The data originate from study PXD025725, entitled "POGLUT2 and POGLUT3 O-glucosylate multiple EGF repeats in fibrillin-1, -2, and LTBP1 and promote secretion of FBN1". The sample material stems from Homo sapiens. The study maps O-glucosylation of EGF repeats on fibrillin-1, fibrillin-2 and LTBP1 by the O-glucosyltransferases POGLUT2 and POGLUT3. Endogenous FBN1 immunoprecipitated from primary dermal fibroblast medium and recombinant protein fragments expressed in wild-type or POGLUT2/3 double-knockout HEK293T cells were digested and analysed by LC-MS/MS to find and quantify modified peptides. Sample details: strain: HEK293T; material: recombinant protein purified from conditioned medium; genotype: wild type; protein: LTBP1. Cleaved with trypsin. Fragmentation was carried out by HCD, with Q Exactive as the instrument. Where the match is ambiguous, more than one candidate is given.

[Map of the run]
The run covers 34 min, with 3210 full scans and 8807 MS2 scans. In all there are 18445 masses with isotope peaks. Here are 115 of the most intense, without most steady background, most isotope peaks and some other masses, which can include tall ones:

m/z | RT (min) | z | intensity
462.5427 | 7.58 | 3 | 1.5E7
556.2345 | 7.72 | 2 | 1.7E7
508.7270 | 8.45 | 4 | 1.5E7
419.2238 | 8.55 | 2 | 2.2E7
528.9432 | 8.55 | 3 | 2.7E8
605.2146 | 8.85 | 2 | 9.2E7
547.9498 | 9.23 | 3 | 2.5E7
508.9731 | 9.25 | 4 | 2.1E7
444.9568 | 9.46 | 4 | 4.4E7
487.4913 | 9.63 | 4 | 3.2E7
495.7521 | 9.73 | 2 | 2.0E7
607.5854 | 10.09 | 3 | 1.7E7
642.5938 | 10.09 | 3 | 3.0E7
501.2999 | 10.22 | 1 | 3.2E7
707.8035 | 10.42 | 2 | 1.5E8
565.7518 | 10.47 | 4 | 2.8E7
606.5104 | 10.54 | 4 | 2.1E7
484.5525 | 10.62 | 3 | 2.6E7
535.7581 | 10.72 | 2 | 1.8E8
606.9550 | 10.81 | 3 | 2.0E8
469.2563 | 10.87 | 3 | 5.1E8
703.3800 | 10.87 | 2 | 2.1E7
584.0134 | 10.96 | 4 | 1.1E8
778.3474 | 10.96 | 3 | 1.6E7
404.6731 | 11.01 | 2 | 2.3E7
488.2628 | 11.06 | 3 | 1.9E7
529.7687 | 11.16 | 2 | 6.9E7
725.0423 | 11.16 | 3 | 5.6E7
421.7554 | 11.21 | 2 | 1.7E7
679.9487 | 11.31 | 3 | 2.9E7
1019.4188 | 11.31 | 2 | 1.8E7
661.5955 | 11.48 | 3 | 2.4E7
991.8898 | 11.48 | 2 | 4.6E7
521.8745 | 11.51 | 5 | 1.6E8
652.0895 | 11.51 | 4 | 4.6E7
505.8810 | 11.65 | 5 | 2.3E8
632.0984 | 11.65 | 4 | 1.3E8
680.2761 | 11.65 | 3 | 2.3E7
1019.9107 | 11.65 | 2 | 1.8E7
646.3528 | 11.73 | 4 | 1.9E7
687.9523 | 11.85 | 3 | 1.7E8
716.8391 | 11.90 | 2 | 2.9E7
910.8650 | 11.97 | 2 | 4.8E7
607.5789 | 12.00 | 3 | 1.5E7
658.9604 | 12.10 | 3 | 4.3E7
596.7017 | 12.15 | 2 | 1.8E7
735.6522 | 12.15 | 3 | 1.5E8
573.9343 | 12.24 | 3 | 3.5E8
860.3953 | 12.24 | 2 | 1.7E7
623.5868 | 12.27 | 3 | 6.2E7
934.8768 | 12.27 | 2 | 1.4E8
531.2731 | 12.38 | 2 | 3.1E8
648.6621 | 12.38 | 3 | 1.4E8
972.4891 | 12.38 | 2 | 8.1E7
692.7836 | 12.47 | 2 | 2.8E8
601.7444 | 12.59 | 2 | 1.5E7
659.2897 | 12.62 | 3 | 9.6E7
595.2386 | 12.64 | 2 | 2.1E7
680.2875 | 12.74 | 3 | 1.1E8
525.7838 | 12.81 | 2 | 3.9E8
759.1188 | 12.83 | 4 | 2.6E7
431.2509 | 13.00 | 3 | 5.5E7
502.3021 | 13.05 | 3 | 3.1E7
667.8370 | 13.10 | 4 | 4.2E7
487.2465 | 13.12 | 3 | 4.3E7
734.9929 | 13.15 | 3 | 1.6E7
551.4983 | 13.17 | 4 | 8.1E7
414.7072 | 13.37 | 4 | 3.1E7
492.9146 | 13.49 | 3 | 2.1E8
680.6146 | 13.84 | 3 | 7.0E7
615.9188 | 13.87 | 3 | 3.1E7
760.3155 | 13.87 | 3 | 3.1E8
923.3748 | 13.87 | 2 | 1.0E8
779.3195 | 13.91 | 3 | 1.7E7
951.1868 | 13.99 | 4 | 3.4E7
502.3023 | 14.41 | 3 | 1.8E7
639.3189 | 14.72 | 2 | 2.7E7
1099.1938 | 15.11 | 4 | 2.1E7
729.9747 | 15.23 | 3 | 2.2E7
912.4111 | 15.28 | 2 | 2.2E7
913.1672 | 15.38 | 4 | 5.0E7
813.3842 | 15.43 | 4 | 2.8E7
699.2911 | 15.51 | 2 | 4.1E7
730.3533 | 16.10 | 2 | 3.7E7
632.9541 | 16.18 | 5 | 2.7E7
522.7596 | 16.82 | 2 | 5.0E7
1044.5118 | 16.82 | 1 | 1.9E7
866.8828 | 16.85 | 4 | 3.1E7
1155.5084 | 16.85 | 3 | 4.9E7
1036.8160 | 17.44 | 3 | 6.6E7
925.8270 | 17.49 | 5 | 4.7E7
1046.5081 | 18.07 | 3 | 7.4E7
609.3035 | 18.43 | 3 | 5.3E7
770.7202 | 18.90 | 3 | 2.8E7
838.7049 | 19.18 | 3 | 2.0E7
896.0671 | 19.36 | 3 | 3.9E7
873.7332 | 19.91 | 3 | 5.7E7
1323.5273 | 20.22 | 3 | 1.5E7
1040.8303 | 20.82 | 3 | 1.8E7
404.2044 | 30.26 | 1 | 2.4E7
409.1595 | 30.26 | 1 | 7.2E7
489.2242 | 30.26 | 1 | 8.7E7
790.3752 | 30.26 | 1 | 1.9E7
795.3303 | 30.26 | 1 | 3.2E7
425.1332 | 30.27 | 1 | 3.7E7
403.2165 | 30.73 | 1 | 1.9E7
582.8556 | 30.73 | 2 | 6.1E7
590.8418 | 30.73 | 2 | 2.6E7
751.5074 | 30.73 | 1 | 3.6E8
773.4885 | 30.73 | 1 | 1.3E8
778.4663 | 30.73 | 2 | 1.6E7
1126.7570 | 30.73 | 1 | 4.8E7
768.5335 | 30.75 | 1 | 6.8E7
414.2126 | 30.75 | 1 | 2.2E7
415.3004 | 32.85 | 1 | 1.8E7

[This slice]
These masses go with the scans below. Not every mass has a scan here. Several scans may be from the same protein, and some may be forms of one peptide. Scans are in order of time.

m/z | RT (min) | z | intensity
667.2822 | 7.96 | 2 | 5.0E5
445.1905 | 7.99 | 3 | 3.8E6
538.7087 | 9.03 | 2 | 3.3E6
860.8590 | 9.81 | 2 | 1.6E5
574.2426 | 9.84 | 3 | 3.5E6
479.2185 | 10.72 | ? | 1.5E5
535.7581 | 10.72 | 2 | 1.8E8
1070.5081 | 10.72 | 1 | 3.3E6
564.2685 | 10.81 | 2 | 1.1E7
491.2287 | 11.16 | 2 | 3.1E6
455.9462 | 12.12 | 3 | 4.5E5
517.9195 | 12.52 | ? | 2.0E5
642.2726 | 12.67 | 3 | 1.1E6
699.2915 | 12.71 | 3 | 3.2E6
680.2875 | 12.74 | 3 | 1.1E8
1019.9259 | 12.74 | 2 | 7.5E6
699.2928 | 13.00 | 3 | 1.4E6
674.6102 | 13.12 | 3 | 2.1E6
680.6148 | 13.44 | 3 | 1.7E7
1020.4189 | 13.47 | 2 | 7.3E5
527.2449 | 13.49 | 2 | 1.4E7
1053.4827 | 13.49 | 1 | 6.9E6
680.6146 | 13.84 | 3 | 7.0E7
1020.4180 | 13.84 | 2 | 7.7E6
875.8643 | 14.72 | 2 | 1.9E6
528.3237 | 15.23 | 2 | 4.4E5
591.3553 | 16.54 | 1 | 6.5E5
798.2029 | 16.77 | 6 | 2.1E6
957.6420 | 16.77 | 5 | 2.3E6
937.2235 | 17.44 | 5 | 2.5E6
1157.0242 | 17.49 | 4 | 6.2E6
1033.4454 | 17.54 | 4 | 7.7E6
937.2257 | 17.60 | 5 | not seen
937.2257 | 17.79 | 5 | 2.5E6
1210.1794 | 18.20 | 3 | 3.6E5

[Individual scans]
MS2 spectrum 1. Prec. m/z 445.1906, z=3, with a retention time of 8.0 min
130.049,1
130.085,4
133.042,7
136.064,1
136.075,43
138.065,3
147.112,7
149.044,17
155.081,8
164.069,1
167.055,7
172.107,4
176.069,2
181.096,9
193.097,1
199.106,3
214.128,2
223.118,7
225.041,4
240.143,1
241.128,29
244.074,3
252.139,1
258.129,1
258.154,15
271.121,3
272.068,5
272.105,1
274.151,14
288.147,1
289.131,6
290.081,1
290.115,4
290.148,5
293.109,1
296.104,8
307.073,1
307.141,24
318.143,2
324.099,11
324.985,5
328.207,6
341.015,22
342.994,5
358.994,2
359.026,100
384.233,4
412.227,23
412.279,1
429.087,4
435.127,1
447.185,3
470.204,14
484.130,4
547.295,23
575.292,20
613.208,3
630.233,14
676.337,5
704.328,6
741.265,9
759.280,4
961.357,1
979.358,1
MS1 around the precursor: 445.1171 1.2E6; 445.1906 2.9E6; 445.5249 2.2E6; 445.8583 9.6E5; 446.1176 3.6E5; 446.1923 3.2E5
Marked peaks: 147.112 y1; 307.141 y2; 470.204 y3; 630.233 y4; 759.280 y5; 979.358 y7; 258.154 b2; 412.227 b4; 575.292 b5; 288.147 b5++; 704.328 b6; 130.085 y1-NH3; 289.131 y2-H2O; 290.115 y2-NH3; 613.208 y4-NH3; 741.265 y5-H2O; 240.143 b2-H2O; 241.128 b2-NH3; 384.233 a4; 547.295 a5; 676.337 a6; 155.081 internal-PG; 272.068 internal-EC[+57.0215]-H2O; 290.081 internal-EC[+57.0215]; 293.109 internal-YE; 296.104 internal-C[+57.0215]Y-CO; 318.143 internal-PGY; 324.099 internal-C[+57.0215]Y; 447.185 internal-PGYE; 484.130 internal-C[+57.0215]YC[+57.0215]; 133.042 imm C(cam); 136.075 imm Y
Candidate sequences:
1) TRPGYEC[+57.0215]YC[+57.0215]K - near certain, 99%

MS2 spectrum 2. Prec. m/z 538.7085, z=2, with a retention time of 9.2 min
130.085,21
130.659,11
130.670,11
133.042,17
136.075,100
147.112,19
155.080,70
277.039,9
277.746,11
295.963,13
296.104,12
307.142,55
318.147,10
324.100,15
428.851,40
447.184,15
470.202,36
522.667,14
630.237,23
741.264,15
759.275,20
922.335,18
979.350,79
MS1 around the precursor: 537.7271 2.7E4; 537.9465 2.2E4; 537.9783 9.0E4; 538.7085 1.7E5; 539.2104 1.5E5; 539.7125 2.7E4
Compared with scan 1, this peptide measures about 257.15 Da lighter. Shared peaks include that scan's y1, y2, y3, y4, y5 and y7. Shifted by that mass: scan 1's b4 to 155.080 (b2 here), b5 to 318.147 (b3 here), b6 to 447.184 (b4 here).
Marked peaks: 147.112 y1; 307.142 y2; 470.202 y3; 630.237 y4; 759.275 y5; 922.335 y6; 979.350 y7; 155.080 b2; 318.147 b3; 447.184 b4; 130.085 y1-NH3; 741.264 y5-H2O; 296.104 internal-C[+57.0215]Y-CO; 324.100 internal-C[+57.0215]Y; 133.042 imm C(cam); 136.075 imm Y
Candidate sequences:
1) PGYEC[+57.0215]YC[+57.0215]K - near certain, 99%

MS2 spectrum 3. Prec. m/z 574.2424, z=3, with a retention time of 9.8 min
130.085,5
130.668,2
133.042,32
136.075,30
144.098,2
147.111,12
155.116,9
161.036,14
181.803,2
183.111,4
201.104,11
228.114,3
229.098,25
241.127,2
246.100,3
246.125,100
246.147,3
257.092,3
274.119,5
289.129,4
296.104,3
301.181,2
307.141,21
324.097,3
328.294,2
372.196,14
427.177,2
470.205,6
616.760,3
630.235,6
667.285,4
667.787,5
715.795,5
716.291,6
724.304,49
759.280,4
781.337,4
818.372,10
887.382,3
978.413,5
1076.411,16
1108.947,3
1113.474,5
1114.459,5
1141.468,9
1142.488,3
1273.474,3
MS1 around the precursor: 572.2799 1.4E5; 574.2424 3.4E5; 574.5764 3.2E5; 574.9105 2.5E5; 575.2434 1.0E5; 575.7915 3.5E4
Against scan 1, the neutral mass is about 387.16 Da heavier. Recurring here: that scan's y1, y2, y3, y4 and y5.
Marked peaks: 147.111 y1; 307.141 y2; 470.205 y3; 630.235 y4; 759.280 y5; 1076.411 y8; 616.760 y9++; 667.285 y10++; 724.304 y11++; 274.119 b2; 130.085 y1-NH3; 289.129 y2-H2O; 715.795 y11-NH3++; 133.042 a1; 246.125 a2; 296.104 internal-C[+57.0215]Y-CO; 324.097 internal-C[+57.0215]Y; 372.196 internal-NTR; 136.075 imm Y; 667.787 y10++ iso1; 716.291 y11-NH3++ iso1
Candidate sequences:
1) C[+57.0215]LNTRPGYEC[+57.0215]YC[+57.0215]K - near certain, 99%

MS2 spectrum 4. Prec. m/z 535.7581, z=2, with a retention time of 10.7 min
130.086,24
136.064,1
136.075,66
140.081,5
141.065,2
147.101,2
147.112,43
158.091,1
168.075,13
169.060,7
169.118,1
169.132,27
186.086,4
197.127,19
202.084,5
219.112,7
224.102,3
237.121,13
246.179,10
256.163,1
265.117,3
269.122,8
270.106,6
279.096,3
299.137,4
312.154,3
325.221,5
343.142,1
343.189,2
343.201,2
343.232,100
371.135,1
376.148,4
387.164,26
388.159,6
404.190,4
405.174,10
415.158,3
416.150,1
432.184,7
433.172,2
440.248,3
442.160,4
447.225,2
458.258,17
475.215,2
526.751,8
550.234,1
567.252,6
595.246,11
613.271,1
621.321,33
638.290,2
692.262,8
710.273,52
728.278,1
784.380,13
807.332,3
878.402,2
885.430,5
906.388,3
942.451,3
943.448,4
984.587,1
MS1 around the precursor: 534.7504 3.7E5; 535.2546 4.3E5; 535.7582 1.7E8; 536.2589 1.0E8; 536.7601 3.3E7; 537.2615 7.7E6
Marked peaks: 147.112 y1; 246.179 y2; 343.232 y3; 458.258 y4; 621.321 y5; 784.380 y6; 885.430 y7; 942.451 y8; 186.086 b2; 728.278 b6; 130.086 y1-NH3; 325.221 y3-H2O; 440.248 y4-H2O; 168.075 b2-H2O; 169.060 b2-NH3; 269.122 b3-H2O; 270.106 b3-NH3; 432.184 b4-H2O; 433.172 b4-NH3; 595.246 b5-H2O; 710.273 b6-H2O; 807.332 b7-H2O; 906.388 b8-H2O; 158.091 a2; 526.751 p-H2O++; 169.132 internal-PV-CO; 197.127 internal-PV; 237.121 internal-TY-CO; 265.117 internal-TY; 279.096 internal-YD; 312.154 internal-DPV; 376.148 internal-YDP; 442.160 internal-YYD; 475.215 internal-YDPV; 136.075 imm Y; 943.448 y8 iso1
Candidate sequences:
1) QGTYYDPVK - near certain, 99%

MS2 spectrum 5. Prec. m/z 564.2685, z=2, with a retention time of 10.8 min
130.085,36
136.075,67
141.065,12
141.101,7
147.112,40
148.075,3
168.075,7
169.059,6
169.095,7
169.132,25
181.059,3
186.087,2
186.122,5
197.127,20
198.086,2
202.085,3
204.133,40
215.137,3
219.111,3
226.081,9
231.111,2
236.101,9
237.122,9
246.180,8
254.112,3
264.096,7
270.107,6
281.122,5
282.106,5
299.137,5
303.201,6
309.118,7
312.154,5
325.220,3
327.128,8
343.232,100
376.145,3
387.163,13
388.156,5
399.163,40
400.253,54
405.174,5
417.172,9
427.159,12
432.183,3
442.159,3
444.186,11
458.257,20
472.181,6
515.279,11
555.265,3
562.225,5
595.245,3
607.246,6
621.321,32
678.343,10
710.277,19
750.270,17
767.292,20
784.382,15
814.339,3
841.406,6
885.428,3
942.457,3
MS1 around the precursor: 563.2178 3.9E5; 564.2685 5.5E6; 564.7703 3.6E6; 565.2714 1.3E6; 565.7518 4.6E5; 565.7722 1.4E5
Against scan 4, the neutral mass is about 57.02 Da heavier. Shared peaks include that scan's y1, y2, y3, y4, y5, y6, y7 and y8.
Marked peaks: 147.112 y1; 246.180 y2; 343.232 y3; 458.257 y4; 621.321 y5; 784.382 y6; 885.428 y7; 942.457 y8; 186.087 b1; 130.085 y1-NH3; 325.220 y3-H2O; 226.081 b2-NH3; 327.128 b3-NH3; 767.292 b6-H2O; 555.265 p-H2O++; 169.132 internal-PV-CO; 197.127 internal-PV; 312.154 internal-DPV; 376.145 internal-YDP; 442.159 internal-YYD; 136.075 imm Y
Candidate sequences:
1) [+57.0215]-QGTYYDPVK - likely, 65%
2) QGTYYD[+57.0215]PVK - long shot, 10%

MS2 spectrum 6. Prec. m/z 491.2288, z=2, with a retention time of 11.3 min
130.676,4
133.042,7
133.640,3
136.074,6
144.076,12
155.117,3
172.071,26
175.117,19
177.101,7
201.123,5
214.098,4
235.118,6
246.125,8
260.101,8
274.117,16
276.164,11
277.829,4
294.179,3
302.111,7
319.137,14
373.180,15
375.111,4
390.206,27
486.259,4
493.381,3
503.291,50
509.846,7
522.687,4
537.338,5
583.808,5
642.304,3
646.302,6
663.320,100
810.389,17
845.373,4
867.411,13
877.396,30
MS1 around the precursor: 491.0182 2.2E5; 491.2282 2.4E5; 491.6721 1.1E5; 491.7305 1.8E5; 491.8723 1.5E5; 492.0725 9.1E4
Marked peaks: 175.117 y1; 276.164 y2; 390.206 y3; 503.291 y4; 663.320 y5; 810.389 y6; 867.411 y7; 172.071 b2; 319.137 b3; 373.180 y3-NH3; 486.259 y4-NH3; 646.302 y5-NH3; 302.111 b3-NH3; 144.076 a2; 133.042 imm C(cam)
Candidate sequences:
1) NGFC[+57.0215]LNTR - near certain, 99%

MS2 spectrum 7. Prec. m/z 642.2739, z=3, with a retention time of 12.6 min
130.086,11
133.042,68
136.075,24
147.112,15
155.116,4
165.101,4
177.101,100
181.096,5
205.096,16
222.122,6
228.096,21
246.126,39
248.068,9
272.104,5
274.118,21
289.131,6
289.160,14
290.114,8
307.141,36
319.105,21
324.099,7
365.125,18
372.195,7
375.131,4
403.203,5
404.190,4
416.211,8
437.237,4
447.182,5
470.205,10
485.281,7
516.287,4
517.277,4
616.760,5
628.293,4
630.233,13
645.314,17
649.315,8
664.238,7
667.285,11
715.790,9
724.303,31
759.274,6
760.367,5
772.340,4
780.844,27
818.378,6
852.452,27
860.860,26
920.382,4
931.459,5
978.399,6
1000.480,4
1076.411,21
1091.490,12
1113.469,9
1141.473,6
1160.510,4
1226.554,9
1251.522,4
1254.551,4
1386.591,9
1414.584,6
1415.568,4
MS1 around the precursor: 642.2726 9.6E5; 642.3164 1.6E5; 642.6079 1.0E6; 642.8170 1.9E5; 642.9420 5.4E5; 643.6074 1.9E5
Relative to scan 3, this peptide measures about 204.09 Da heavier. Recurring here: that scan's y2, y3, y4, y5, y8, y9++, y10++ and y11++.
Marked peaks: 147.112 y1; 307.141 y2; 470.205 y3; 630.233 y4; 759.274 y5; 1076.411 y8; 616.760 y9++; 667.285 y10++; 724.303 y11++; 780.844 y12++; 860.860 y13++; 205.096 b2; 365.125 b3; 130.086 y1-NH3; 289.131 y2-H2O; 290.114 y2-NH3; 715.790 y11-NH3++; 772.340 y12-NH3++; 177.101 a2; 246.126 internal-C[+57.0215]L-CO; 274.118 internal-C[+57.0215]L; 324.099 internal-C[+57.0215]Y; 372.195 internal-NTR; 447.182 internal-PGYE; 485.281 internal-LNTR; 133.042 imm C(cam); 136.075 imm Y
Candidate sequences:
1) GFC[+57.0215]LNTRPGYEC[+57.0215]YC[+57.0215]K - near certain, 99%

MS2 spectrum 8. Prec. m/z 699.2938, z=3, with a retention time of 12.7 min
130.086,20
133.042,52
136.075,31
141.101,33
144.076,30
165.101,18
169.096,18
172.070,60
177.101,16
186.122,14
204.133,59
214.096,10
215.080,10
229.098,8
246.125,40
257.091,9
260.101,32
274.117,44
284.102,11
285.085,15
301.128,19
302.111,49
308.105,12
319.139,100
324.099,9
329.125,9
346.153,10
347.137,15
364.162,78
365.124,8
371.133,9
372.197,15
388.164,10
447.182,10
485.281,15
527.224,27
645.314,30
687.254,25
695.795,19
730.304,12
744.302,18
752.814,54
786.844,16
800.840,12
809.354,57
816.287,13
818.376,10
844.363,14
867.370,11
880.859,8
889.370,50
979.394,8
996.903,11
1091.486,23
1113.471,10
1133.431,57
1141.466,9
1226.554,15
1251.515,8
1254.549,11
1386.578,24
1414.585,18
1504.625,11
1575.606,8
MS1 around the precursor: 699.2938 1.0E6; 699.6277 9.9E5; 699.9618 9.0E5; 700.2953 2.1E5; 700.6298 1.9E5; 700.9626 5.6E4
Marked peaks: none
Candidate sequences: none found

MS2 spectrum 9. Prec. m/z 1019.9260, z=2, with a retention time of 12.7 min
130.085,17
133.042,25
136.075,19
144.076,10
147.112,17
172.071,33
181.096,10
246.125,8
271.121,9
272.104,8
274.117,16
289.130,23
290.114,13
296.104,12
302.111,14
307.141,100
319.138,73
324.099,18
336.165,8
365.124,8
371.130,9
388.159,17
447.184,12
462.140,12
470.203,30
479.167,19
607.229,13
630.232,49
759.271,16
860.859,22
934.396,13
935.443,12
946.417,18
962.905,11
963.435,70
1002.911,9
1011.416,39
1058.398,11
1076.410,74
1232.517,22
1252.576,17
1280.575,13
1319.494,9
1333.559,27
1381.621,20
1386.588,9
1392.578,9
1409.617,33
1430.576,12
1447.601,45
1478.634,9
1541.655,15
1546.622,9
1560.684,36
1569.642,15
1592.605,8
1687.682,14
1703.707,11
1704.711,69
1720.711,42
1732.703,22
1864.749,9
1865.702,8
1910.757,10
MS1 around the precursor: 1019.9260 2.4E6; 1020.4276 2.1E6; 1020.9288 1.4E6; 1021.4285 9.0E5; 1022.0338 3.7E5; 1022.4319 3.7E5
Against scan 7, the neutral mass is about 114.04 Da heavier. The peaks in common include scan 7's y1, y2, y3, y4, y5, y8 and y13++. Shifted by that mass: that scan's b2 to 319.138 (b3 here), b3 to 479.167 (b4 here).
Marked peaks: 147.112 y1; 307.141 y2; 470.203 y3; 630.232 y4; 759.271 y5; 1076.410 y8; 1232.517 y9; 1333.559 y10; 1447.601 y11; 1560.684 y12; 1720.711 y13; 860.859 y13++; 934.396 y14++; 962.905 y15++; 172.071 b2; 319.138 b3; 479.167 b4; 963.435 b8; 1280.575 b11; 1409.617 b12; 1569.642 b13; 1732.703 b14; 130.085 y1-NH3; 289.130 y2-H2O; 290.114 y2-NH3; 1058.398 y8-H2O; 1430.576 y11-NH3; 302.111 b3-NH3; 462.140 b4-NH3; 946.417 b8-NH3; 1392.578 b12-NH3; 144.076 a2; 935.443 a8; 1252.576 a11; 1381.621 a12; 1541.655 a13; 1704.711 a14; 1011.416 p-NH3++; 296.104 internal-C[+57.0215]Y-CO; 324.099 internal-C[+57.0215]Y; 365.124 internal-GFC[+57.0215]; 388.159 internal-C[+57.0215]LN; 447.184 internal-PGYE; 133.042 imm C(cam); 136.075 imm Y
Candidate sequences:
1) NGFC[+57.0215]LNTRPGYEC[+57.0215]YC[+57.0215]K - near certain, 99%

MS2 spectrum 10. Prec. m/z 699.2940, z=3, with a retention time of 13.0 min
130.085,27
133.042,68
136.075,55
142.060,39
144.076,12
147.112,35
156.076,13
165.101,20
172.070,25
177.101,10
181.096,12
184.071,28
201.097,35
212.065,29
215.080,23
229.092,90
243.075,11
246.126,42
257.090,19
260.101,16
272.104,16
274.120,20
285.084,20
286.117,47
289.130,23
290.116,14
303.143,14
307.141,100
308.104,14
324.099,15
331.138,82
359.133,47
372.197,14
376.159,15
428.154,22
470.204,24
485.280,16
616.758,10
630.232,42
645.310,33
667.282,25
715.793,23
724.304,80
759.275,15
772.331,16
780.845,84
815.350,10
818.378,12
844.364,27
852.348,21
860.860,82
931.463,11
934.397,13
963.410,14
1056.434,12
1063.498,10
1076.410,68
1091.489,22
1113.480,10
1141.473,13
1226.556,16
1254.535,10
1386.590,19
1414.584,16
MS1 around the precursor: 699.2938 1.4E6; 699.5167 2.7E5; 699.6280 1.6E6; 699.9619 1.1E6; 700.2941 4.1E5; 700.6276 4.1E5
Against scan 9, the neutral mass is about 57.02 Da heavier. Recurring here: scan 9's y1, y2, y3, y4, y5, y8, y13++ and y14++. Moved by the same mass: scan 9's b2 to 229.092, b3 to 376.159.
Marked peaks: 147.112 y1; 307.141 y2; 470.204 y3; 630.232 y4; 759.275 y5; 1076.410 y8; 616.758 y9++; 667.282 y10++; 724.304 y11++; 780.845 y12++; 860.860 y13++; 934.397 y14++; 172.070 b1; 229.092 b2; 376.159 b3; 130.085 y1-NH3; 289.130 y2-H2O; 290.116 y2-NH3; 715.793 y11-NH3++; 772.331 y12-NH3++; 852.348 y13-NH3++; 212.065 b2-NH3; 359.133 b3-NH3; 144.076 a1; 201.097 a2; 246.126 internal-C[+57.0215]L-CO; 274.120 internal-C[+57.0215]L; 308.104 internal-FC[+57.0215]; 324.099 internal-C[+57.0215]Y; 372.197 internal-NTR; 485.280 internal-LNTR; 133.042 imm C(cam); 136.075 imm Y
Candidate sequences:
1) [+57.0215]-NGFC[+57.0215]LNTRPGYEC[+57.0215]YC[+57.0215]K - very likely, 85%

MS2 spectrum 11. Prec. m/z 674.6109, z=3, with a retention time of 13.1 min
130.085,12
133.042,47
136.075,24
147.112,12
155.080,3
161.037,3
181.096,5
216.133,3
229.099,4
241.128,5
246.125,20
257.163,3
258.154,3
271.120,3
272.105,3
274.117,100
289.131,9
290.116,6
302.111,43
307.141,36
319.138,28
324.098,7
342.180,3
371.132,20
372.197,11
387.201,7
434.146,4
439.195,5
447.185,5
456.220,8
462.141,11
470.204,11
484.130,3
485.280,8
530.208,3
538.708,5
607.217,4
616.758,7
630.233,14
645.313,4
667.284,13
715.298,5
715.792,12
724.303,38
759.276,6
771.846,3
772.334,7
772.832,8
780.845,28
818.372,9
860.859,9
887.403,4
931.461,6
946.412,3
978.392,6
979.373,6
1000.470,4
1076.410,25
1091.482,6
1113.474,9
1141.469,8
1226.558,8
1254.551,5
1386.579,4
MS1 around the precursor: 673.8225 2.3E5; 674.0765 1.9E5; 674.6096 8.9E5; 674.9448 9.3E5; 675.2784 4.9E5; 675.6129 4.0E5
Relative to scan 9, this peptide measures about 17.03 Da lighter. Shared peaks include scan 9's y1, y2, y3, y4, y5, y8 and y13++. Shifted by that mass: that scan's b3 to 302.111, b4 to 462.141, b8 to 946.412.
Marked peaks: 147.112 y1; 307.141 y2; 470.204 y3; 630.233 y4; 759.276 y5; 1076.410 y8; 538.708 y8++; 616.758 y9++; 667.284 y10++; 724.303 y11++; 780.845 y12++; 860.859 y13++; 302.111 b3; 462.141 b4; 946.412 b8; 130.085 y1-NH3; 289.131 y2-H2O; 290.116 y2-NH3; 371.132 y5-H2O++; 715.298 y11-H2O++; 715.792 y11-NH3++; 771.846 y12-H2O++; 772.334 y12-NH3++; 274.117 a3; 434.146 a4; 155.080 internal-PG; 258.154 internal-TR; 324.098 internal-C[+57.0215]Y; 372.197 internal-NTR; 447.185 internal-PGYE; 484.130 internal-C[+57.0215]YC[+57.0215]; 485.280 internal-LNTR; 607.217 internal-PGYEC[+57.0215]; 133.042 imm C(cam); 136.075 imm Y; 772.832 y12-NH3++ iso1
Candidate sequences:
1) N[-17.0265]GFC[+57.0215]LNTRPGYEC[+57.0215]YC[+57.0215]K - likely, 70%

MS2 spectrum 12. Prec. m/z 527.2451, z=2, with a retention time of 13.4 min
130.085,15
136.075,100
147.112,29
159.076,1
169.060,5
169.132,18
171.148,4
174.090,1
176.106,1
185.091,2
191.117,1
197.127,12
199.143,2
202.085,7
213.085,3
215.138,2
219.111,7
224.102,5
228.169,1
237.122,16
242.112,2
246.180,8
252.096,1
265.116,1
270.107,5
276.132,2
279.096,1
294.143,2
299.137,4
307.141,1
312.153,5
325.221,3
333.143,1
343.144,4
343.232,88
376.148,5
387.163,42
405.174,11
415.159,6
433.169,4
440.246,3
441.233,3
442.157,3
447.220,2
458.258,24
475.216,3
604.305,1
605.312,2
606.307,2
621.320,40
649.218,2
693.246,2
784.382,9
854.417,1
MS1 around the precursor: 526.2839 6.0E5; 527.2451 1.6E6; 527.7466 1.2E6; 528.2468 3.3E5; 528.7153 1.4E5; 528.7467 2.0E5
Against scan 4, this peptide measures about 17.03 Da lighter. The peaks in common include scan 4's y1, y2, y3, y4, y5 and y6. Shifted by that mass: scan 4's b2 to 169.060.
Marked peaks: 147.112 y1; 246.180 y2; 343.232 y3; 458.258 y4; 621.320 y5; 784.382 y6; 169.060 b2; 270.107 b3; 433.169 b4; 130.085 y1-NH3; 228.169 y2-H2O; 325.221 y3-H2O; 440.246 y4-H2O; 441.233 y4-NH3; 252.096 b3-H2O; 415.159 b4-H2O; 693.246 b6-H2O; 242.112 a3; 405.174 a4; 159.076 internal-GT; 169.132 internal-PV-CO; 185.091 internal-DP-CO; 197.127 internal-PV; 213.085 internal-DP; 237.122 internal-TY-CO; 265.116 internal-TY; 279.096 internal-YD; 312.153 internal-DPV; 376.148 internal-YDP; 442.157 internal-YYD; 475.216 internal-YDPV; 136.075 imm Y
Candidate sequences:
1) [-17.0265]-QGTYYDPVK - near certain, 99%

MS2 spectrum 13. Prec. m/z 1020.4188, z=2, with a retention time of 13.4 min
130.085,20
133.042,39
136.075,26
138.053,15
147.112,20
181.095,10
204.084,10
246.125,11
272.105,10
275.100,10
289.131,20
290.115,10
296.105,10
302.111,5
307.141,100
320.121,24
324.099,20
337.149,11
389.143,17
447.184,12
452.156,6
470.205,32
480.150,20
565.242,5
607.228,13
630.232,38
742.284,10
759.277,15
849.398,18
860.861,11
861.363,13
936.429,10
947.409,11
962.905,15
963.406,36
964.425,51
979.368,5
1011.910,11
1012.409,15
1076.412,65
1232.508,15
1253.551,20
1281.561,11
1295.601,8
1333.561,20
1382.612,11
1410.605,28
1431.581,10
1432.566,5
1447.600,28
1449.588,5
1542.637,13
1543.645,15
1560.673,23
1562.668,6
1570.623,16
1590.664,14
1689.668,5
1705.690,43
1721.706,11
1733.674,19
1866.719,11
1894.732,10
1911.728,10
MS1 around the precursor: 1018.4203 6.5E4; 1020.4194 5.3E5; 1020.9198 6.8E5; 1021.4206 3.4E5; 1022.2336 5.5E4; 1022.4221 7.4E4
Relative to scan 9, the neutral mass is about 0.99 Da heavier. Shared peaks include that scan's y5, y8, y9, y10, y11, y12, y13++ and y15++. Shifted by that mass: scan 9's b3 to 320.121, b4 to 480.150, b8 to 964.425, b11 to 1281.561, b12 to 1410.605.
Marked peaks: 147.112 y1; 307.141 y2; 470.205 y3; 630.232 y4; 759.277 y5; 979.368 y7; 1076.412 y8; 1232.508 y9; 1333.561 y10; 1447.600 y11; 1560.673 y12; 860.861 y13++; 962.905 y15++; 320.121 b3; 480.150 b4; 964.425 b8; 1281.561 b11; 1410.605 b12; 1570.623 b13; 130.085 y1-NH3; 289.131 y2-H2O; 290.115 y2-NH3; 1543.645 y12-NH3; 302.111 b3-H2O; 947.409 b8-NH3; 452.156 a4; 936.429 a8; 1382.612 a12; 1542.637 a13; 1011.910 p-NH3++; 296.105 internal-C[+57.0215]Y-CO; 324.099 internal-C[+57.0215]Y; 447.184 internal-PGYE; 133.042 imm C(cam); 136.075 imm Y; 861.363 y13++ iso1; 1012.409 p-NH3++ iso1
Candidate sequences:
1) N[+0.9840]GFC[+57.0215]LNTRPGYEC[+57.0215]YC[+57.0215]K - near certain, 99%

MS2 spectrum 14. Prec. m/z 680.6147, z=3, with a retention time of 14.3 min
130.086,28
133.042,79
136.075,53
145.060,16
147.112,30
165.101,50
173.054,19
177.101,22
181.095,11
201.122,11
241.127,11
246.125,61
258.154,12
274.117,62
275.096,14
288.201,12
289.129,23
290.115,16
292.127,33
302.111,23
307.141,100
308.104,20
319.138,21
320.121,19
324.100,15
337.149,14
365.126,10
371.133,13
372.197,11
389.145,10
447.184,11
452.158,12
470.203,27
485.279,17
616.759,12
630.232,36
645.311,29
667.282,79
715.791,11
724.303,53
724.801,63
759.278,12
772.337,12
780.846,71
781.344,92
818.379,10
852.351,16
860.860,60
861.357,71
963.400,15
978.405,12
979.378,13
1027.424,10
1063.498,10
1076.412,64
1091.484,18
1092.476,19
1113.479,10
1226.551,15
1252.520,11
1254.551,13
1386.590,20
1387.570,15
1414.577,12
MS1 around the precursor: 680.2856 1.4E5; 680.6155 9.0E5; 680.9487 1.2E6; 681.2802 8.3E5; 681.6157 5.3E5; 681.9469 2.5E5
The same neutral mass as scan 13, at another charge. The peaks in common include that scan's b3, y1, y2, y3, y4, y5, y8 and y13++.
Marked peaks: 147.112 y1; 307.141 y2; 470.203 y3; 630.232 y4; 759.278 y5; 1076.412 y8; 616.759 y9++; 667.282 y10++; 724.303 y11++; 780.846 y12++; 860.860 y13++; 173.054 b2; 320.121 b3; 130.086 y1-NH3; 289.129 y2-H2O; 290.115 y2-NH3; 371.133 y5-H2O++; 715.791 y11-NH3++; 772.337 y12-NH3++; 852.351 y13-NH3++; 302.111 b3-H2O; 145.060 a2; 292.127 a3; 258.154 internal-TR; 308.104 internal-FC[+57.0215]; 324.100 internal-C[+57.0215]Y; 365.126 internal-GFC[+57.0215]; 372.197 internal-NTR; 447.184 internal-PGYE; 485.279 internal-LNTR; 133.042 imm C(cam); 136.075 imm Y; 724.801 y11++ iso1; 781.344 y12++ iso1; 861.357 y13++ iso1
Candidate sequences:
1) N[+0.9840]GFC[+57.0215]LNTRPGYEC[+57.0215]YC[+57.0215]K - very likely, 95%

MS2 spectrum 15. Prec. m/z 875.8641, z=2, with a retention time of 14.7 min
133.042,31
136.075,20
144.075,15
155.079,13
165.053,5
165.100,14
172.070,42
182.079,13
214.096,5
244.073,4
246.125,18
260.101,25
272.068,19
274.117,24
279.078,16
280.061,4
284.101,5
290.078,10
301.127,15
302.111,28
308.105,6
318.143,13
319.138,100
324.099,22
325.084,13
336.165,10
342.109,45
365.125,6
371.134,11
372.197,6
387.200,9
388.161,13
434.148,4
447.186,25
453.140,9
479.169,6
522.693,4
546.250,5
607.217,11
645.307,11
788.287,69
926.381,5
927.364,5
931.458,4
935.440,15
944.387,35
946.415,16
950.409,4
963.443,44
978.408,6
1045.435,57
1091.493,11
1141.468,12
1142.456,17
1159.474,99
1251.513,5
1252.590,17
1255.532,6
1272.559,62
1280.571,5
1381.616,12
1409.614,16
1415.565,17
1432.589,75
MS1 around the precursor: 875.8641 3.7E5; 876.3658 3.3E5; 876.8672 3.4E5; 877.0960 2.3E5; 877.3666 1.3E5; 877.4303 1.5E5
Against scan 9, the neutral mass is about 288.12 Da lighter. The peaks in common include scan 9's b2, b3, b4, b8, b11 and b12. Shifted by that mass: scan 9's y3 to 182.079 (y1 here), y4 to 342.109 (y2 here), y8 to 788.287 (y6 here), y9 to 944.387 (y7 here), y10 to 1045.435 (y8 here).
Marked peaks: 182.079 y1; 342.109 y2; 788.287 y6; 944.387 y7; 1045.435 y8; 1159.474 y9; 1272.559 y10; 1432.589 y11; 172.070 b2; 319.138 b3; 479.169 b4; 963.443 b8; 1280.571 b11; 1409.614 b12; 324.099 y2-H2O; 453.140 y3-H2O; 926.381 y7-H2O; 927.364 y7-NH3; 1141.468 y9-H2O; 1142.456 y9-NH3; 1255.532 y10-NH3; 1415.565 y11-NH3; 301.127 b3-H2O; 302.111 b3-NH3; 946.415 b8-NH3; 144.075 a2; 935.440 a8; 1381.616 a12; 155.079 internal-PG; 246.125 internal-C[+57.0215]L-CO; 272.068 internal-EC[+57.0215]-H2O; 274.117 internal-C[+57.0215]L; 290.078 internal-EC[+57.0215]; 308.105 internal-FC[+57.0215]; 318.143 internal-PGY; 365.125 internal-GFC[+57.0215]; 372.197 internal-NTR; 388.161 internal-C[+57.0215]LN; 447.186 internal-PGYE; 607.217 internal-PGYEC[+57.0215]; 133.042 imm C(cam); 136.075 imm Y
Candidate sequences:
1) NGFC[+57.0215]LNTRPGYEC[+57.0215]Y - near certain, 99%

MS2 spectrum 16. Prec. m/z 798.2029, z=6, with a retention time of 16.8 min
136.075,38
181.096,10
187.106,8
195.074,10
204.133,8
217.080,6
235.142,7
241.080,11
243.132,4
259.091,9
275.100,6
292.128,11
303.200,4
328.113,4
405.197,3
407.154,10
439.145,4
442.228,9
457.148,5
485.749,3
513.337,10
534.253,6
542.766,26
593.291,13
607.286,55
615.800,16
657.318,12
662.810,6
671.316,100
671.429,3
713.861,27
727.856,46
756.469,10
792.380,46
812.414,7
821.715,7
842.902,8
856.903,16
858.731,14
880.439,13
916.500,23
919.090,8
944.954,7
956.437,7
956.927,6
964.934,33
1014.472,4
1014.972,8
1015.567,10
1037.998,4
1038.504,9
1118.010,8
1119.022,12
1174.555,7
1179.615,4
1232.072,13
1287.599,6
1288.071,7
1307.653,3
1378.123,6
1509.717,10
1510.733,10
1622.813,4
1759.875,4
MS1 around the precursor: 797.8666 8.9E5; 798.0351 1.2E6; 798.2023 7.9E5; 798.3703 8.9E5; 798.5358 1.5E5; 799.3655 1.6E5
Marked peaks: 204.133 y2; 303.200 y3; 513.337 y5; 756.469 y7; 916.500 y8; 1015.567 y9; 1307.653 y11; 1509.717 y13; 1622.813 y14; 1759.875 y15; 880.439 y15++; 944.954 y16++; 1037.998 y17++; 1118.010 y18++; 1174.555 y19++; 1232.072 y20++; 821.715 y20+++; 442.228 b7++; 485.749 b8++; 542.766 b9++; 607.286 b10++; 405.197 b10+++; 671.316 b11++; 727.856 b12++; 792.380 b13++; 856.903 b14++; 964.934 b16++; 1014.472 b17++; 187.106 y2-NH3; 1287.599 y21-NH3++; 534.253 b9-NH3++; 662.810 b11-NH3++; 956.437 b16-NH3++; 217.080 internal-ES; 241.080 internal-EE-H2O; 243.132 internal-IE; 259.091 internal-EE; 292.128 internal-YQ; 407.154 internal-YQD; 136.075 imm Y; 1014.972 b17++ iso1; 1038.504 y17++ iso1; 1510.733 y13 iso1
Candidate sequences:
1) RC[+57.0215]IRPAESNEQIEETDVYQDLC[+57.0215]WEHLSDEYVC[+57.0215]SRPLVGK selected as M+3 - very likely, 85%
2) RC[+57.0215]IRPAESNEQIEETDVYQ[+0.9840]DLC[+57.0215]WEHLSDEYVC[+57.0215]SRPLVGK selected as M+2 - long shot, 15%

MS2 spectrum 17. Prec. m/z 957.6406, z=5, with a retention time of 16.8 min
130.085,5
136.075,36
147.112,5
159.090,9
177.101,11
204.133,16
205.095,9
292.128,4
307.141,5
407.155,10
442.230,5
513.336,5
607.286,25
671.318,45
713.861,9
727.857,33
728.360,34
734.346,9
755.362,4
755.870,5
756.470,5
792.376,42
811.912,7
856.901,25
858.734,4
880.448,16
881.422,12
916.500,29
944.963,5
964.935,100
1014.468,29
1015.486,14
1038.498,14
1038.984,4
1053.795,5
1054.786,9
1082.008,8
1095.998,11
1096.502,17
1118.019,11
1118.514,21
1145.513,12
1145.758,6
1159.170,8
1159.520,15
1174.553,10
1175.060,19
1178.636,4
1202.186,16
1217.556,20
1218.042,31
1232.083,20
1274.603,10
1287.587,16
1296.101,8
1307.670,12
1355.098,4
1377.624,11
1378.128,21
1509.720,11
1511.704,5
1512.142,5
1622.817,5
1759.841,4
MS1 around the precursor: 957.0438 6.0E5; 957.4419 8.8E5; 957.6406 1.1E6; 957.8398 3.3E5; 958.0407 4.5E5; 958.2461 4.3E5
Marked peaks: 147.112 y1; 204.133 y2; 513.336 y5; 756.470 y7; 916.500 y8; 1178.636 y10; 1307.670 y11; 1509.720 y13; 755.362 y13++; 1622.817 y14; 811.912 y14++; 1759.841 y15; 880.448 y15++; 944.963 y16++; 1118.019 y18++; 1174.553 y19++; 1232.083 y20++; 1296.101 y21++; 1377.624 y22++; 442.230 b7++; 607.286 b10++; 671.318 b11++; 727.857 b12++; 792.376 b13++; 856.901 b14++; 964.935 b16++; 1014.468 b17++; 1095.998 b18++; 1217.556 b20++; 1053.795 b25+++; 130.085 y1-NH3; 1287.587 y21-NH3++; 292.128 internal-YQ; 407.155 internal-YQD; 136.075 imm Y; 159.090 imm W; 728.360 b12++ iso1; 755.870 y13++ iso1; 1096.502 b18++ iso1; 1118.514 y18++ iso1; 1175.060 y19++ iso1; 1378.128 y22++ iso1
Candidate sequences:
1) RC[+57.0215]IRPAESNEQIEETDVYQDLC[+57.0215]WEHLSDEYVC[+57.0215]SRPLVGK selected as M+3 - very likely, 85%
2) RC[+57.0215]IRPAESNEQIEETDVYQ[+0.9840]DLC[+57.0215]WEHLSDEYVC[+57.0215]SRPLVGK selected as M+2 - long shot, 15%

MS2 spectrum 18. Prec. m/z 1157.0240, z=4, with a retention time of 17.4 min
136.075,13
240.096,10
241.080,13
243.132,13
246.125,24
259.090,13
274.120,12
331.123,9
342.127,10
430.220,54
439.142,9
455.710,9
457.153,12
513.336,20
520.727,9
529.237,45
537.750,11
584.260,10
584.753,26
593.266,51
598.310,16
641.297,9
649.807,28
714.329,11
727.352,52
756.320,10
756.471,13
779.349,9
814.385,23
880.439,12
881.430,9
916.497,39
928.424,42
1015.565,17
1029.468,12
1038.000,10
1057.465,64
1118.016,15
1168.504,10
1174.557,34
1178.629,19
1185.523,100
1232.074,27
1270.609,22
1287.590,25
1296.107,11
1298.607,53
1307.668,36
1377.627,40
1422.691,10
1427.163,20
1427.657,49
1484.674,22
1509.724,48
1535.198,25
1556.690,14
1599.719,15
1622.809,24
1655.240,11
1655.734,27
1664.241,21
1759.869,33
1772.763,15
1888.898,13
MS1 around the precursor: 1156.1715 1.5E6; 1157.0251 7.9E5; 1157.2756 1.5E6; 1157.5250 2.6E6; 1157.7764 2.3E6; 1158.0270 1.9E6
Marked peaks: 513.336 y5; 756.471 y7; 916.497 y8; 1015.565 y9; 1178.629 y10; 1307.668 y11; 1422.691 y12; 1509.724 y13; 1622.809 y14; 1759.869 y15; 880.439 y15++; 1888.898 y16; 1038.000 y17++; 1118.016 y18++; 1174.557 y19++; 1232.074 y20++; 1296.107 y21++; 1377.627 y22++; 1427.163 y23++; 1484.674 y24++; 1535.198 y25++; 1599.719 y26++; 1664.241 y27++; 274.120 b2; 430.220 b3; 598.310 b5; 727.352 b6; 814.385 b7; 928.424 b8; 1057.465 b9; 529.237 b9++; 1185.523 b10; 593.266 b10++; 1298.607 b11; 649.807 b11++; 1427.657 b12; 714.329 b12++; 1556.690 b13; 1772.763 b15; 1287.590 y21-NH3++; 1655.240 y27-H2O++; 1655.734 y27-NH3++; 455.710 b8-H2O++; 520.727 b9-NH3++; 1168.504 b10-NH3; 584.260 b10-H2O++; 584.753 b10-NH3++; 641.297 b11-NH3++; 246.125 a2; 1029.468 a9; 1270.609 a11; 241.080 internal-EE-H2O; 243.132 internal-IE; 259.090 internal-EE; 331.123 internal-ESN; 136.075 imm Y
Candidate sequences:
1) C[+57.0215]IRPAESNEQIEETDVYQDLC[+57.0215]WEHLSDEYVC[+57.0215]SRPLVGK - near certain, 99%

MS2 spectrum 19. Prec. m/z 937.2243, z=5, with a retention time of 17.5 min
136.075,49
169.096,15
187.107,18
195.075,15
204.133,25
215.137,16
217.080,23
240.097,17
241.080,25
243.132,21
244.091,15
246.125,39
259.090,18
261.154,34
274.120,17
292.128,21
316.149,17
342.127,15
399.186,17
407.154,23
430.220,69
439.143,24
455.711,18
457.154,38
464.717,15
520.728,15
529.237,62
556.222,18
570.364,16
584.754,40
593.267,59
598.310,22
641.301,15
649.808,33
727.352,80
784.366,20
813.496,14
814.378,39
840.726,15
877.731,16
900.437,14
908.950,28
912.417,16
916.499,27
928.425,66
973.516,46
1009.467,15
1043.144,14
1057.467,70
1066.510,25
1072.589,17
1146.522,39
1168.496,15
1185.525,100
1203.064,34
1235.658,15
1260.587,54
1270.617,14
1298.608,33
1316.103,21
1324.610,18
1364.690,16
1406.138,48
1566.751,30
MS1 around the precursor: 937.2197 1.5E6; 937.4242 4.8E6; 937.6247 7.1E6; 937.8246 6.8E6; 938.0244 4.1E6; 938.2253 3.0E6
Marked peaks: none
Candidate sequences: unknown

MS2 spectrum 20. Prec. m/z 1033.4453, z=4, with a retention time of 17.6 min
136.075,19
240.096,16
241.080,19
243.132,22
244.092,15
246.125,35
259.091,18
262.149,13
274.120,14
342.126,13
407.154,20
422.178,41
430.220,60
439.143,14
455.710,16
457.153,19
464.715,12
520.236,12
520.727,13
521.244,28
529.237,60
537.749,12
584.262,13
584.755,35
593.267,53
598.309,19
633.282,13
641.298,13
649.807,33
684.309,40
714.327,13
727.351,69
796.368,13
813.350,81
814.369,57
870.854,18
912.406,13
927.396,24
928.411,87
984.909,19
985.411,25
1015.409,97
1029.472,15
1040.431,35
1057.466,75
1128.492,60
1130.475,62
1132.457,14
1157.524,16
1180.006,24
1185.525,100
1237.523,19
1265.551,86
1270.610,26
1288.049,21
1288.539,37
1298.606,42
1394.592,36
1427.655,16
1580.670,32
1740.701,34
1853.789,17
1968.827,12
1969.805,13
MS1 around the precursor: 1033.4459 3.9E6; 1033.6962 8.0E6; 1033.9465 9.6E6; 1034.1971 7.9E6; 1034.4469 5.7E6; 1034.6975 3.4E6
Against scan 18, this peptide measures about 494.31 Da lighter. Recurring here: scan 18's b9, b9++, b10, b10++, b11, b11++, b12 and b12++. Moved by the same mass: scan 18's y7 to 262.149 (y2 here), y8 to 422.178 (y3 here), y9 to 521.244 (y4 here), y10 to 684.309 (y5 here), y11 to 813.350 (y6 here).
Marked peaks: 262.149 y2; 422.178 y3; 521.244 y4; 684.309 y5; 813.350 y6; 1015.409 y8; 1128.492 y9; 1265.551 y10; 633.282 y10++; 1394.592 y11; 1580.670 y12; 1740.701 y13; 870.854 y13++; 1853.789 y14; 927.396 y14++; 984.909 y15++; 1130.475 y17++; 1180.006 y18++; 1237.523 y19++; 1288.049 y20++; 274.120 b2; 430.220 b3; 598.309 b5; 727.351 b6; 464.715 b8++; 1057.466 b9; 529.237 b9++; 1185.525 b10; 593.267 b10++; 1298.606 b11; 649.807 b11++; 1427.655 b12; 714.327 b12++; 796.368 b7-H2O; 455.710 b8-H2O++; 1040.431 b9-NH3; 520.236 b9-H2O++; 520.727 b9-NH3++; 584.262 b10-H2O++; 584.755 b10-NH3++; 641.298 b11-NH3++; 1969.805 b32-H2O++; 246.125 a2; 1029.472 a9; 1157.524 a10; 1270.610 a11; 241.080 internal-EE-H2O; 243.132 internal-IE; 244.092 internal-NE; 259.091 internal-EE; 407.154 internal-YQD; 136.075 imm Y; 985.411 y15++ iso1
Candidate sequences:
1) C[+57.0215]IRPAESNEQIEETDVYQDLC[+57.0215]WEHLSDEYVC[+57.0215]SR - near certain, 99%

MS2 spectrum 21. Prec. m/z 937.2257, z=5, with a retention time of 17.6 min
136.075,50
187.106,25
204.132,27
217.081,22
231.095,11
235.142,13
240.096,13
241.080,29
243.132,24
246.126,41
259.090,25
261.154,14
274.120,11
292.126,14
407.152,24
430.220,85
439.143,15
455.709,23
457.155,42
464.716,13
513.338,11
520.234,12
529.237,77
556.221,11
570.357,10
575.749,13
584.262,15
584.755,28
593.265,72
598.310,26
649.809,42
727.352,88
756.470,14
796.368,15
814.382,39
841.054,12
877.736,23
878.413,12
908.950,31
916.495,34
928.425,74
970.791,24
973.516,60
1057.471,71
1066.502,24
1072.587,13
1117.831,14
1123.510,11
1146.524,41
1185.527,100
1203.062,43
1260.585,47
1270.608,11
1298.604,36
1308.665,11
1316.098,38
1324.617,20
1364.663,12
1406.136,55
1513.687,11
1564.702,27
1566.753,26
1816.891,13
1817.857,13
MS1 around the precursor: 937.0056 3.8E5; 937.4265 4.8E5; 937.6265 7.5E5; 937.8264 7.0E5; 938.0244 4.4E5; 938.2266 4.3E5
Against scan 18, the neutral mass is about 57.03 Da heavier. Shared peaks include that scan's b7, b8, b9, b9++, b10, b10++, b11 and b11++. Shifted by that mass: that scan's y5 to 570.357, y8 to 973.516, y9 to 1072.587, y13 to 1566.753, y15 to 1816.891.
Marked peaks: 204.132 y1; 261.154 y2; 570.357 y5; 973.516 y8; 1072.587 y9; 1566.753 y13; 1816.891 y15; 908.950 y15++; 1066.502 y17++; 1146.524 y18++; 1203.062 y19++; 1260.585 y20++; 1324.617 y21++; 1406.136 y22++; 970.791 y23+++; 274.120 b2; 430.220 b3; 598.310 b5; 727.352 b6; 814.382 b7; 928.425 b8; 464.716 b8++; 1057.471 b9; 529.237 b9++; 1185.527 b10; 593.265 b10++; 1298.604 b11; 649.809 b11++; 187.106 y1-NH3; 1316.098 y21-NH3++; 796.368 b7-H2O; 455.709 b8-H2O++; 520.234 b9-H2O++; 584.262 b10-H2O++; 584.755 b10-NH3++; 246.126 a2; 1270.608 a11; 217.081 internal-ES; 231.095 internal-ET; 241.080 internal-EE-H2O; 243.132 internal-IE; 259.090 internal-EE; 292.126 internal-YQ; 407.152 internal-YQD; 136.075 imm Y
Candidate sequences:
1) C[+57.0215]IRPAESNEQIEETDVYQDLC[+57.0215]WEHLSDEYVC[+57.0215]SRPLVGK[+57.0215] - likely, 65%

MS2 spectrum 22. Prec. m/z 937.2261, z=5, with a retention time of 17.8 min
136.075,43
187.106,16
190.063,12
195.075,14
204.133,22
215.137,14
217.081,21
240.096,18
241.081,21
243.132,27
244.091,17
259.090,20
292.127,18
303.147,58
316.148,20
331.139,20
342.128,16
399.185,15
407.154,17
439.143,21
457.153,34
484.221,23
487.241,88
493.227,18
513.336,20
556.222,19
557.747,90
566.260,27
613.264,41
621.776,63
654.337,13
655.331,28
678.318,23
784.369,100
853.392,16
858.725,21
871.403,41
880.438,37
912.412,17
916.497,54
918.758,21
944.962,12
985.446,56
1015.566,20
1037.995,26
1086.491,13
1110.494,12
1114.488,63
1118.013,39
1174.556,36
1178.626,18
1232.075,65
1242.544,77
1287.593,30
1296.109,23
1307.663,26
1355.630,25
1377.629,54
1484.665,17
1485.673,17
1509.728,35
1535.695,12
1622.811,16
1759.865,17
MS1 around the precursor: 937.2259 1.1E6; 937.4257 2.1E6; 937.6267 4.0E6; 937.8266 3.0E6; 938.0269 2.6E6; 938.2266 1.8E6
Against scan 18, the neutral mass is about 57.03 Da heavier. Recurring here: that scan's y14, y15, y15++, y17++, y18++, y19++, y20++ and y22++. Shifted by that mass: that scan's b2 to 331.139, b3 to 487.241, b5 to 655.331, b6 to 784.369, b7 to 871.403.
Marked peaks: 204.133 y2; 513.336 y5; 916.497 y8; 1015.566 y9; 1178.626 y10; 1307.663 y11; 654.337 y11++; 1509.728 y13; 1622.811 y14; 1759.865 y15; 880.438 y15++; 944.962 y16++; 1037.995 y17++; 1118.013 y18++; 1174.556 y19++; 1232.075 y20++; 1377.629 y22++; 918.758 y22+++; 331.139 b2; 487.241 b3; 655.331 b5; 784.369 b6; 871.403 b7; 985.446 b8; 493.227 b8++; 1114.488 b9; 557.747 b9++; 1242.544 b10; 621.776 b10++; 1355.630 b11; 678.318 b11++; 1484.665 b12; 1110.494 b18++; 187.106 y2-NH3; 1287.593 y21-NH3++; 853.392 b7-H2O; 484.221 b8-H2O++; 613.264 b10-NH3++; 190.063 a1; 303.147 a2; 1086.491 a9; 215.137 internal-IE-CO; 217.081 internal-ES; 241.081 internal-EE-H2O; 243.132 internal-IE; 244.091 internal-NE; 259.090 internal-EE; 292.127 internal-YQ; 316.148 internal-TDV; 407.154 internal-YQD; 136.075 imm Y; 1485.673 b12 iso1
Candidate sequences:
1) [+57.0215]-C[+57.0215]IRPAESNEQIEETDVYQDLC[+57.0215]WEHLSDEYVC[+57.0215]SRPLVGK - toss-up, 55%

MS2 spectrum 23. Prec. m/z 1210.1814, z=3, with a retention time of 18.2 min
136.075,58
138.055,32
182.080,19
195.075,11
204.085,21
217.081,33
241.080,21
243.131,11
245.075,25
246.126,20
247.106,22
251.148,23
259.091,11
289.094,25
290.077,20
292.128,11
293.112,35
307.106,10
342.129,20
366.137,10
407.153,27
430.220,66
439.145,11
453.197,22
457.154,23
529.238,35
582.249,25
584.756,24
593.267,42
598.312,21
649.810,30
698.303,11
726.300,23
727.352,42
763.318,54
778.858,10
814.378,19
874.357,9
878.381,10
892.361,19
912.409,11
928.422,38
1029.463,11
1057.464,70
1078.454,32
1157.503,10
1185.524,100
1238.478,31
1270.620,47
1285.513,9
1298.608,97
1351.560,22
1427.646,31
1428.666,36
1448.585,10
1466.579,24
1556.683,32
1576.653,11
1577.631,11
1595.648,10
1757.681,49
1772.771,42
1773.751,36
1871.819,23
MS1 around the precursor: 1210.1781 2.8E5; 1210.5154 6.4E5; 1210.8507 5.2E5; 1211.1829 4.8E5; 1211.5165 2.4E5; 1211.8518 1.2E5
Compared with scan 20, the neutral mass is about 502.23 Da lighter. Shared peaks include that scan's b6, b9, b9++, b10, b10++, b11, b11++ and b12. Moved by the same mass: scan 20's y5 to 182.080 (y1 here), y10 to 763.318 (y6 here), y11 to 892.361 (y7 here), y12 to 1078.454 (y8 here), y13 to 1238.478 (y9 here).
Marked peaks: 182.080 y1; 763.318 y6; 892.361 y7; 1078.454 y8; 1238.478 y9; 1351.560 y10; 1466.579 y11; 1757.681 y13; 430.220 b3; 598.312 b5; 727.352 b6; 814.378 b7; 928.422 b8; 1057.464 b9; 529.238 b9++; 1185.524 b10; 593.267 b10++; 1298.608 b11; 649.810 b11++; 1427.646 b12; 1556.683 b13; 778.858 b13++; 1772.771 b15; 1871.819 b16; 293.112 y2-H2O; 874.357 y7-H2O; 1448.585 y11-H2O; 1576.653 y12-H2O; 1577.631 y12-NH3; 584.756 b10-NH3++; 878.381 b15-NH3++; 246.126 a2; 1270.620 a11; 217.081 internal-ES; 241.080 internal-EE-H2O; 243.131 internal-IE; 245.075 internal-DE; 251.148 internal-HL; 259.091 internal-EE; 292.128 internal-YQ; 407.153 internal-YQD; 136.075 imm Y
Candidate sequences:
1) C[+57.0215]IRPAESNEQIEETDVYQDLC[+57.0215]WEHLSDEY - near certain, 99%

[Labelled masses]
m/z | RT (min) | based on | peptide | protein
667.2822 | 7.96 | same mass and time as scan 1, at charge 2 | TRPGYEC[+57.0215]YC[+57.0215]K | LTBP1
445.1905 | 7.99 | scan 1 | TRPGYEC[+57.0215]YC[+57.0215]K | LTBP1
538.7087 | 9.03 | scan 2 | PGYEC[+57.0215]YC[+57.0215]K | LTBP1 (or a close relative)
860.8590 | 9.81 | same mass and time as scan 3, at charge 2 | C[+57.0215]LNTRPGYEC[+57.0215]YC[+57.0215]K | LTBP1
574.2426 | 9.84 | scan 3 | C[+57.0215]LNTRPGYEC[+57.0215]YC[+57.0215]K | LTBP1
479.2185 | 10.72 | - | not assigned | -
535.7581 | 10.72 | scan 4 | QGTYYDPVK | LTBP1
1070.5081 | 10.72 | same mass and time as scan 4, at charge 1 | QGTYYDPVK | LTBP1
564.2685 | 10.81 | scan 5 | [+57.0215]-QGTYYDPVK (uncertain) | LTBP1, if the peptide is right
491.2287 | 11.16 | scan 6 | NGFC[+57.0215]LNTR | LTBP1
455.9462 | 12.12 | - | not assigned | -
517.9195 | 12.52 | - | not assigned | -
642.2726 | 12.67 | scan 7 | GFC[+57.0215]LNTRPGYEC[+57.0215]YC[+57.0215]K | LTBP1
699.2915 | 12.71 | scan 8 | not assigned | -
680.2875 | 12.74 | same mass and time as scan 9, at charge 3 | NGFC[+57.0215]LNTRPGYEC[+57.0215]YC[+57.0215]K | LTBP1
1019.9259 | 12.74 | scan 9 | NGFC[+57.0215]LNTRPGYEC[+57.0215]YC[+57.0215]K | LTBP1
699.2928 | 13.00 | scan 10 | [+57.0215]-NGFC[+57.0215]LNTRPGYEC[+57.0215]YC[+57.0215]K | LTBP1
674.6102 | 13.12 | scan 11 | N[-17.0265]GFC[+57.0215]LNTRPGYEC[+57.0215]YC[+57.0215]K (uncertain) | LTBP1, if the peptide is right
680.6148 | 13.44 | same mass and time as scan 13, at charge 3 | N[+0.9840]GFC[+57.0215]LNTRPGYEC[+57.0215]YC[+57.0215]K | LTBP1
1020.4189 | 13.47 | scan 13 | N[+0.9840]GFC[+57.0215]LNTRPGYEC[+57.0215]YC[+57.0215]K | LTBP1
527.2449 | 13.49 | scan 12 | [-17.0265]-QGTYYDPVK | LTBP1
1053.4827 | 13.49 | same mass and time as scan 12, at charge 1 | [-17.0265]-QGTYYDPVK | LTBP1
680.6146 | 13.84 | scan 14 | N[+0.9840]GFC[+57.0215]LNTRPGYEC[+57.0215]YC[+57.0215]K | LTBP1
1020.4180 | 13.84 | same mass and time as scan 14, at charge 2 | N[+0.9840]GFC[+57.0215]LNTRPGYEC[+57.0215]YC[+57.0215]K | LTBP1
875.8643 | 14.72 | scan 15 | NGFC[+57.0215]LNTRPGYEC[+57.0215]Y | LTBP1
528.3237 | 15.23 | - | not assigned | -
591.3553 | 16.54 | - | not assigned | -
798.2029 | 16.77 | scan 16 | RC[+57.0215]IRPAESNEQIEETDVYQDLC[+57.0215]WEHLSDEYVC[+57.0215]SRPLVGK selected as M+3 | LTBP1
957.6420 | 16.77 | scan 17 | RC[+57.0215]IRPAESNEQIEETDVYQDLC[+57.0215]WEHLSDEYVC[+57.0215]SRPLVGK selected as M+3 | LTBP1
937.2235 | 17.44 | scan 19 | not assigned | -
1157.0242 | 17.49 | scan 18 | C[+57.0215]IRPAESNEQIEETDVYQDLC[+57.0215]WEHLSDEYVC[+57.0215]SRPLVGK | LTBP1
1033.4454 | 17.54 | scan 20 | C[+57.0215]IRPAESNEQIEETDVYQDLC[+57.0215]WEHLSDEYVC[+57.0215]SR | LTBP1
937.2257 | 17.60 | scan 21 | C[+57.0215]IRPAESNEQIEETDVYQDLC[+57.0215]WEHLSDEYVC[+57.0215]SRPLVGK[+57.0215] (uncertain) | LTBP1, if the peptide is right
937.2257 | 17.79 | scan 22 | [+57.0215]-C[+57.0215]IRPAESNEQIEETDVYQDLC[+57.0215]WEHLSDEYVC[+57.0215]SRPLVGK (uncertain) | LTBP1, if the peptide is right
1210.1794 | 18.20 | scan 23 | C[+57.0215]IRPAESNEQIEETDVYQDLC[+57.0215]WEHLSDEY | LTBP1

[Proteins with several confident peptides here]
- Scans 1, 2, 3, 4, 6, 7, 9, 10, 12, 13, 14, 15, 16, 17, 18, 20 and 23: 12 peptides of Latent-transforming growth factor beta-binding protein 1 (LTBP1, Q14766). These scans cover residues 1438-1462 and 1505-1543 of its 1721 residues. 1 of the peptides could also come from a close relative. Scans 5, 11, 21 and 22 may belong here too.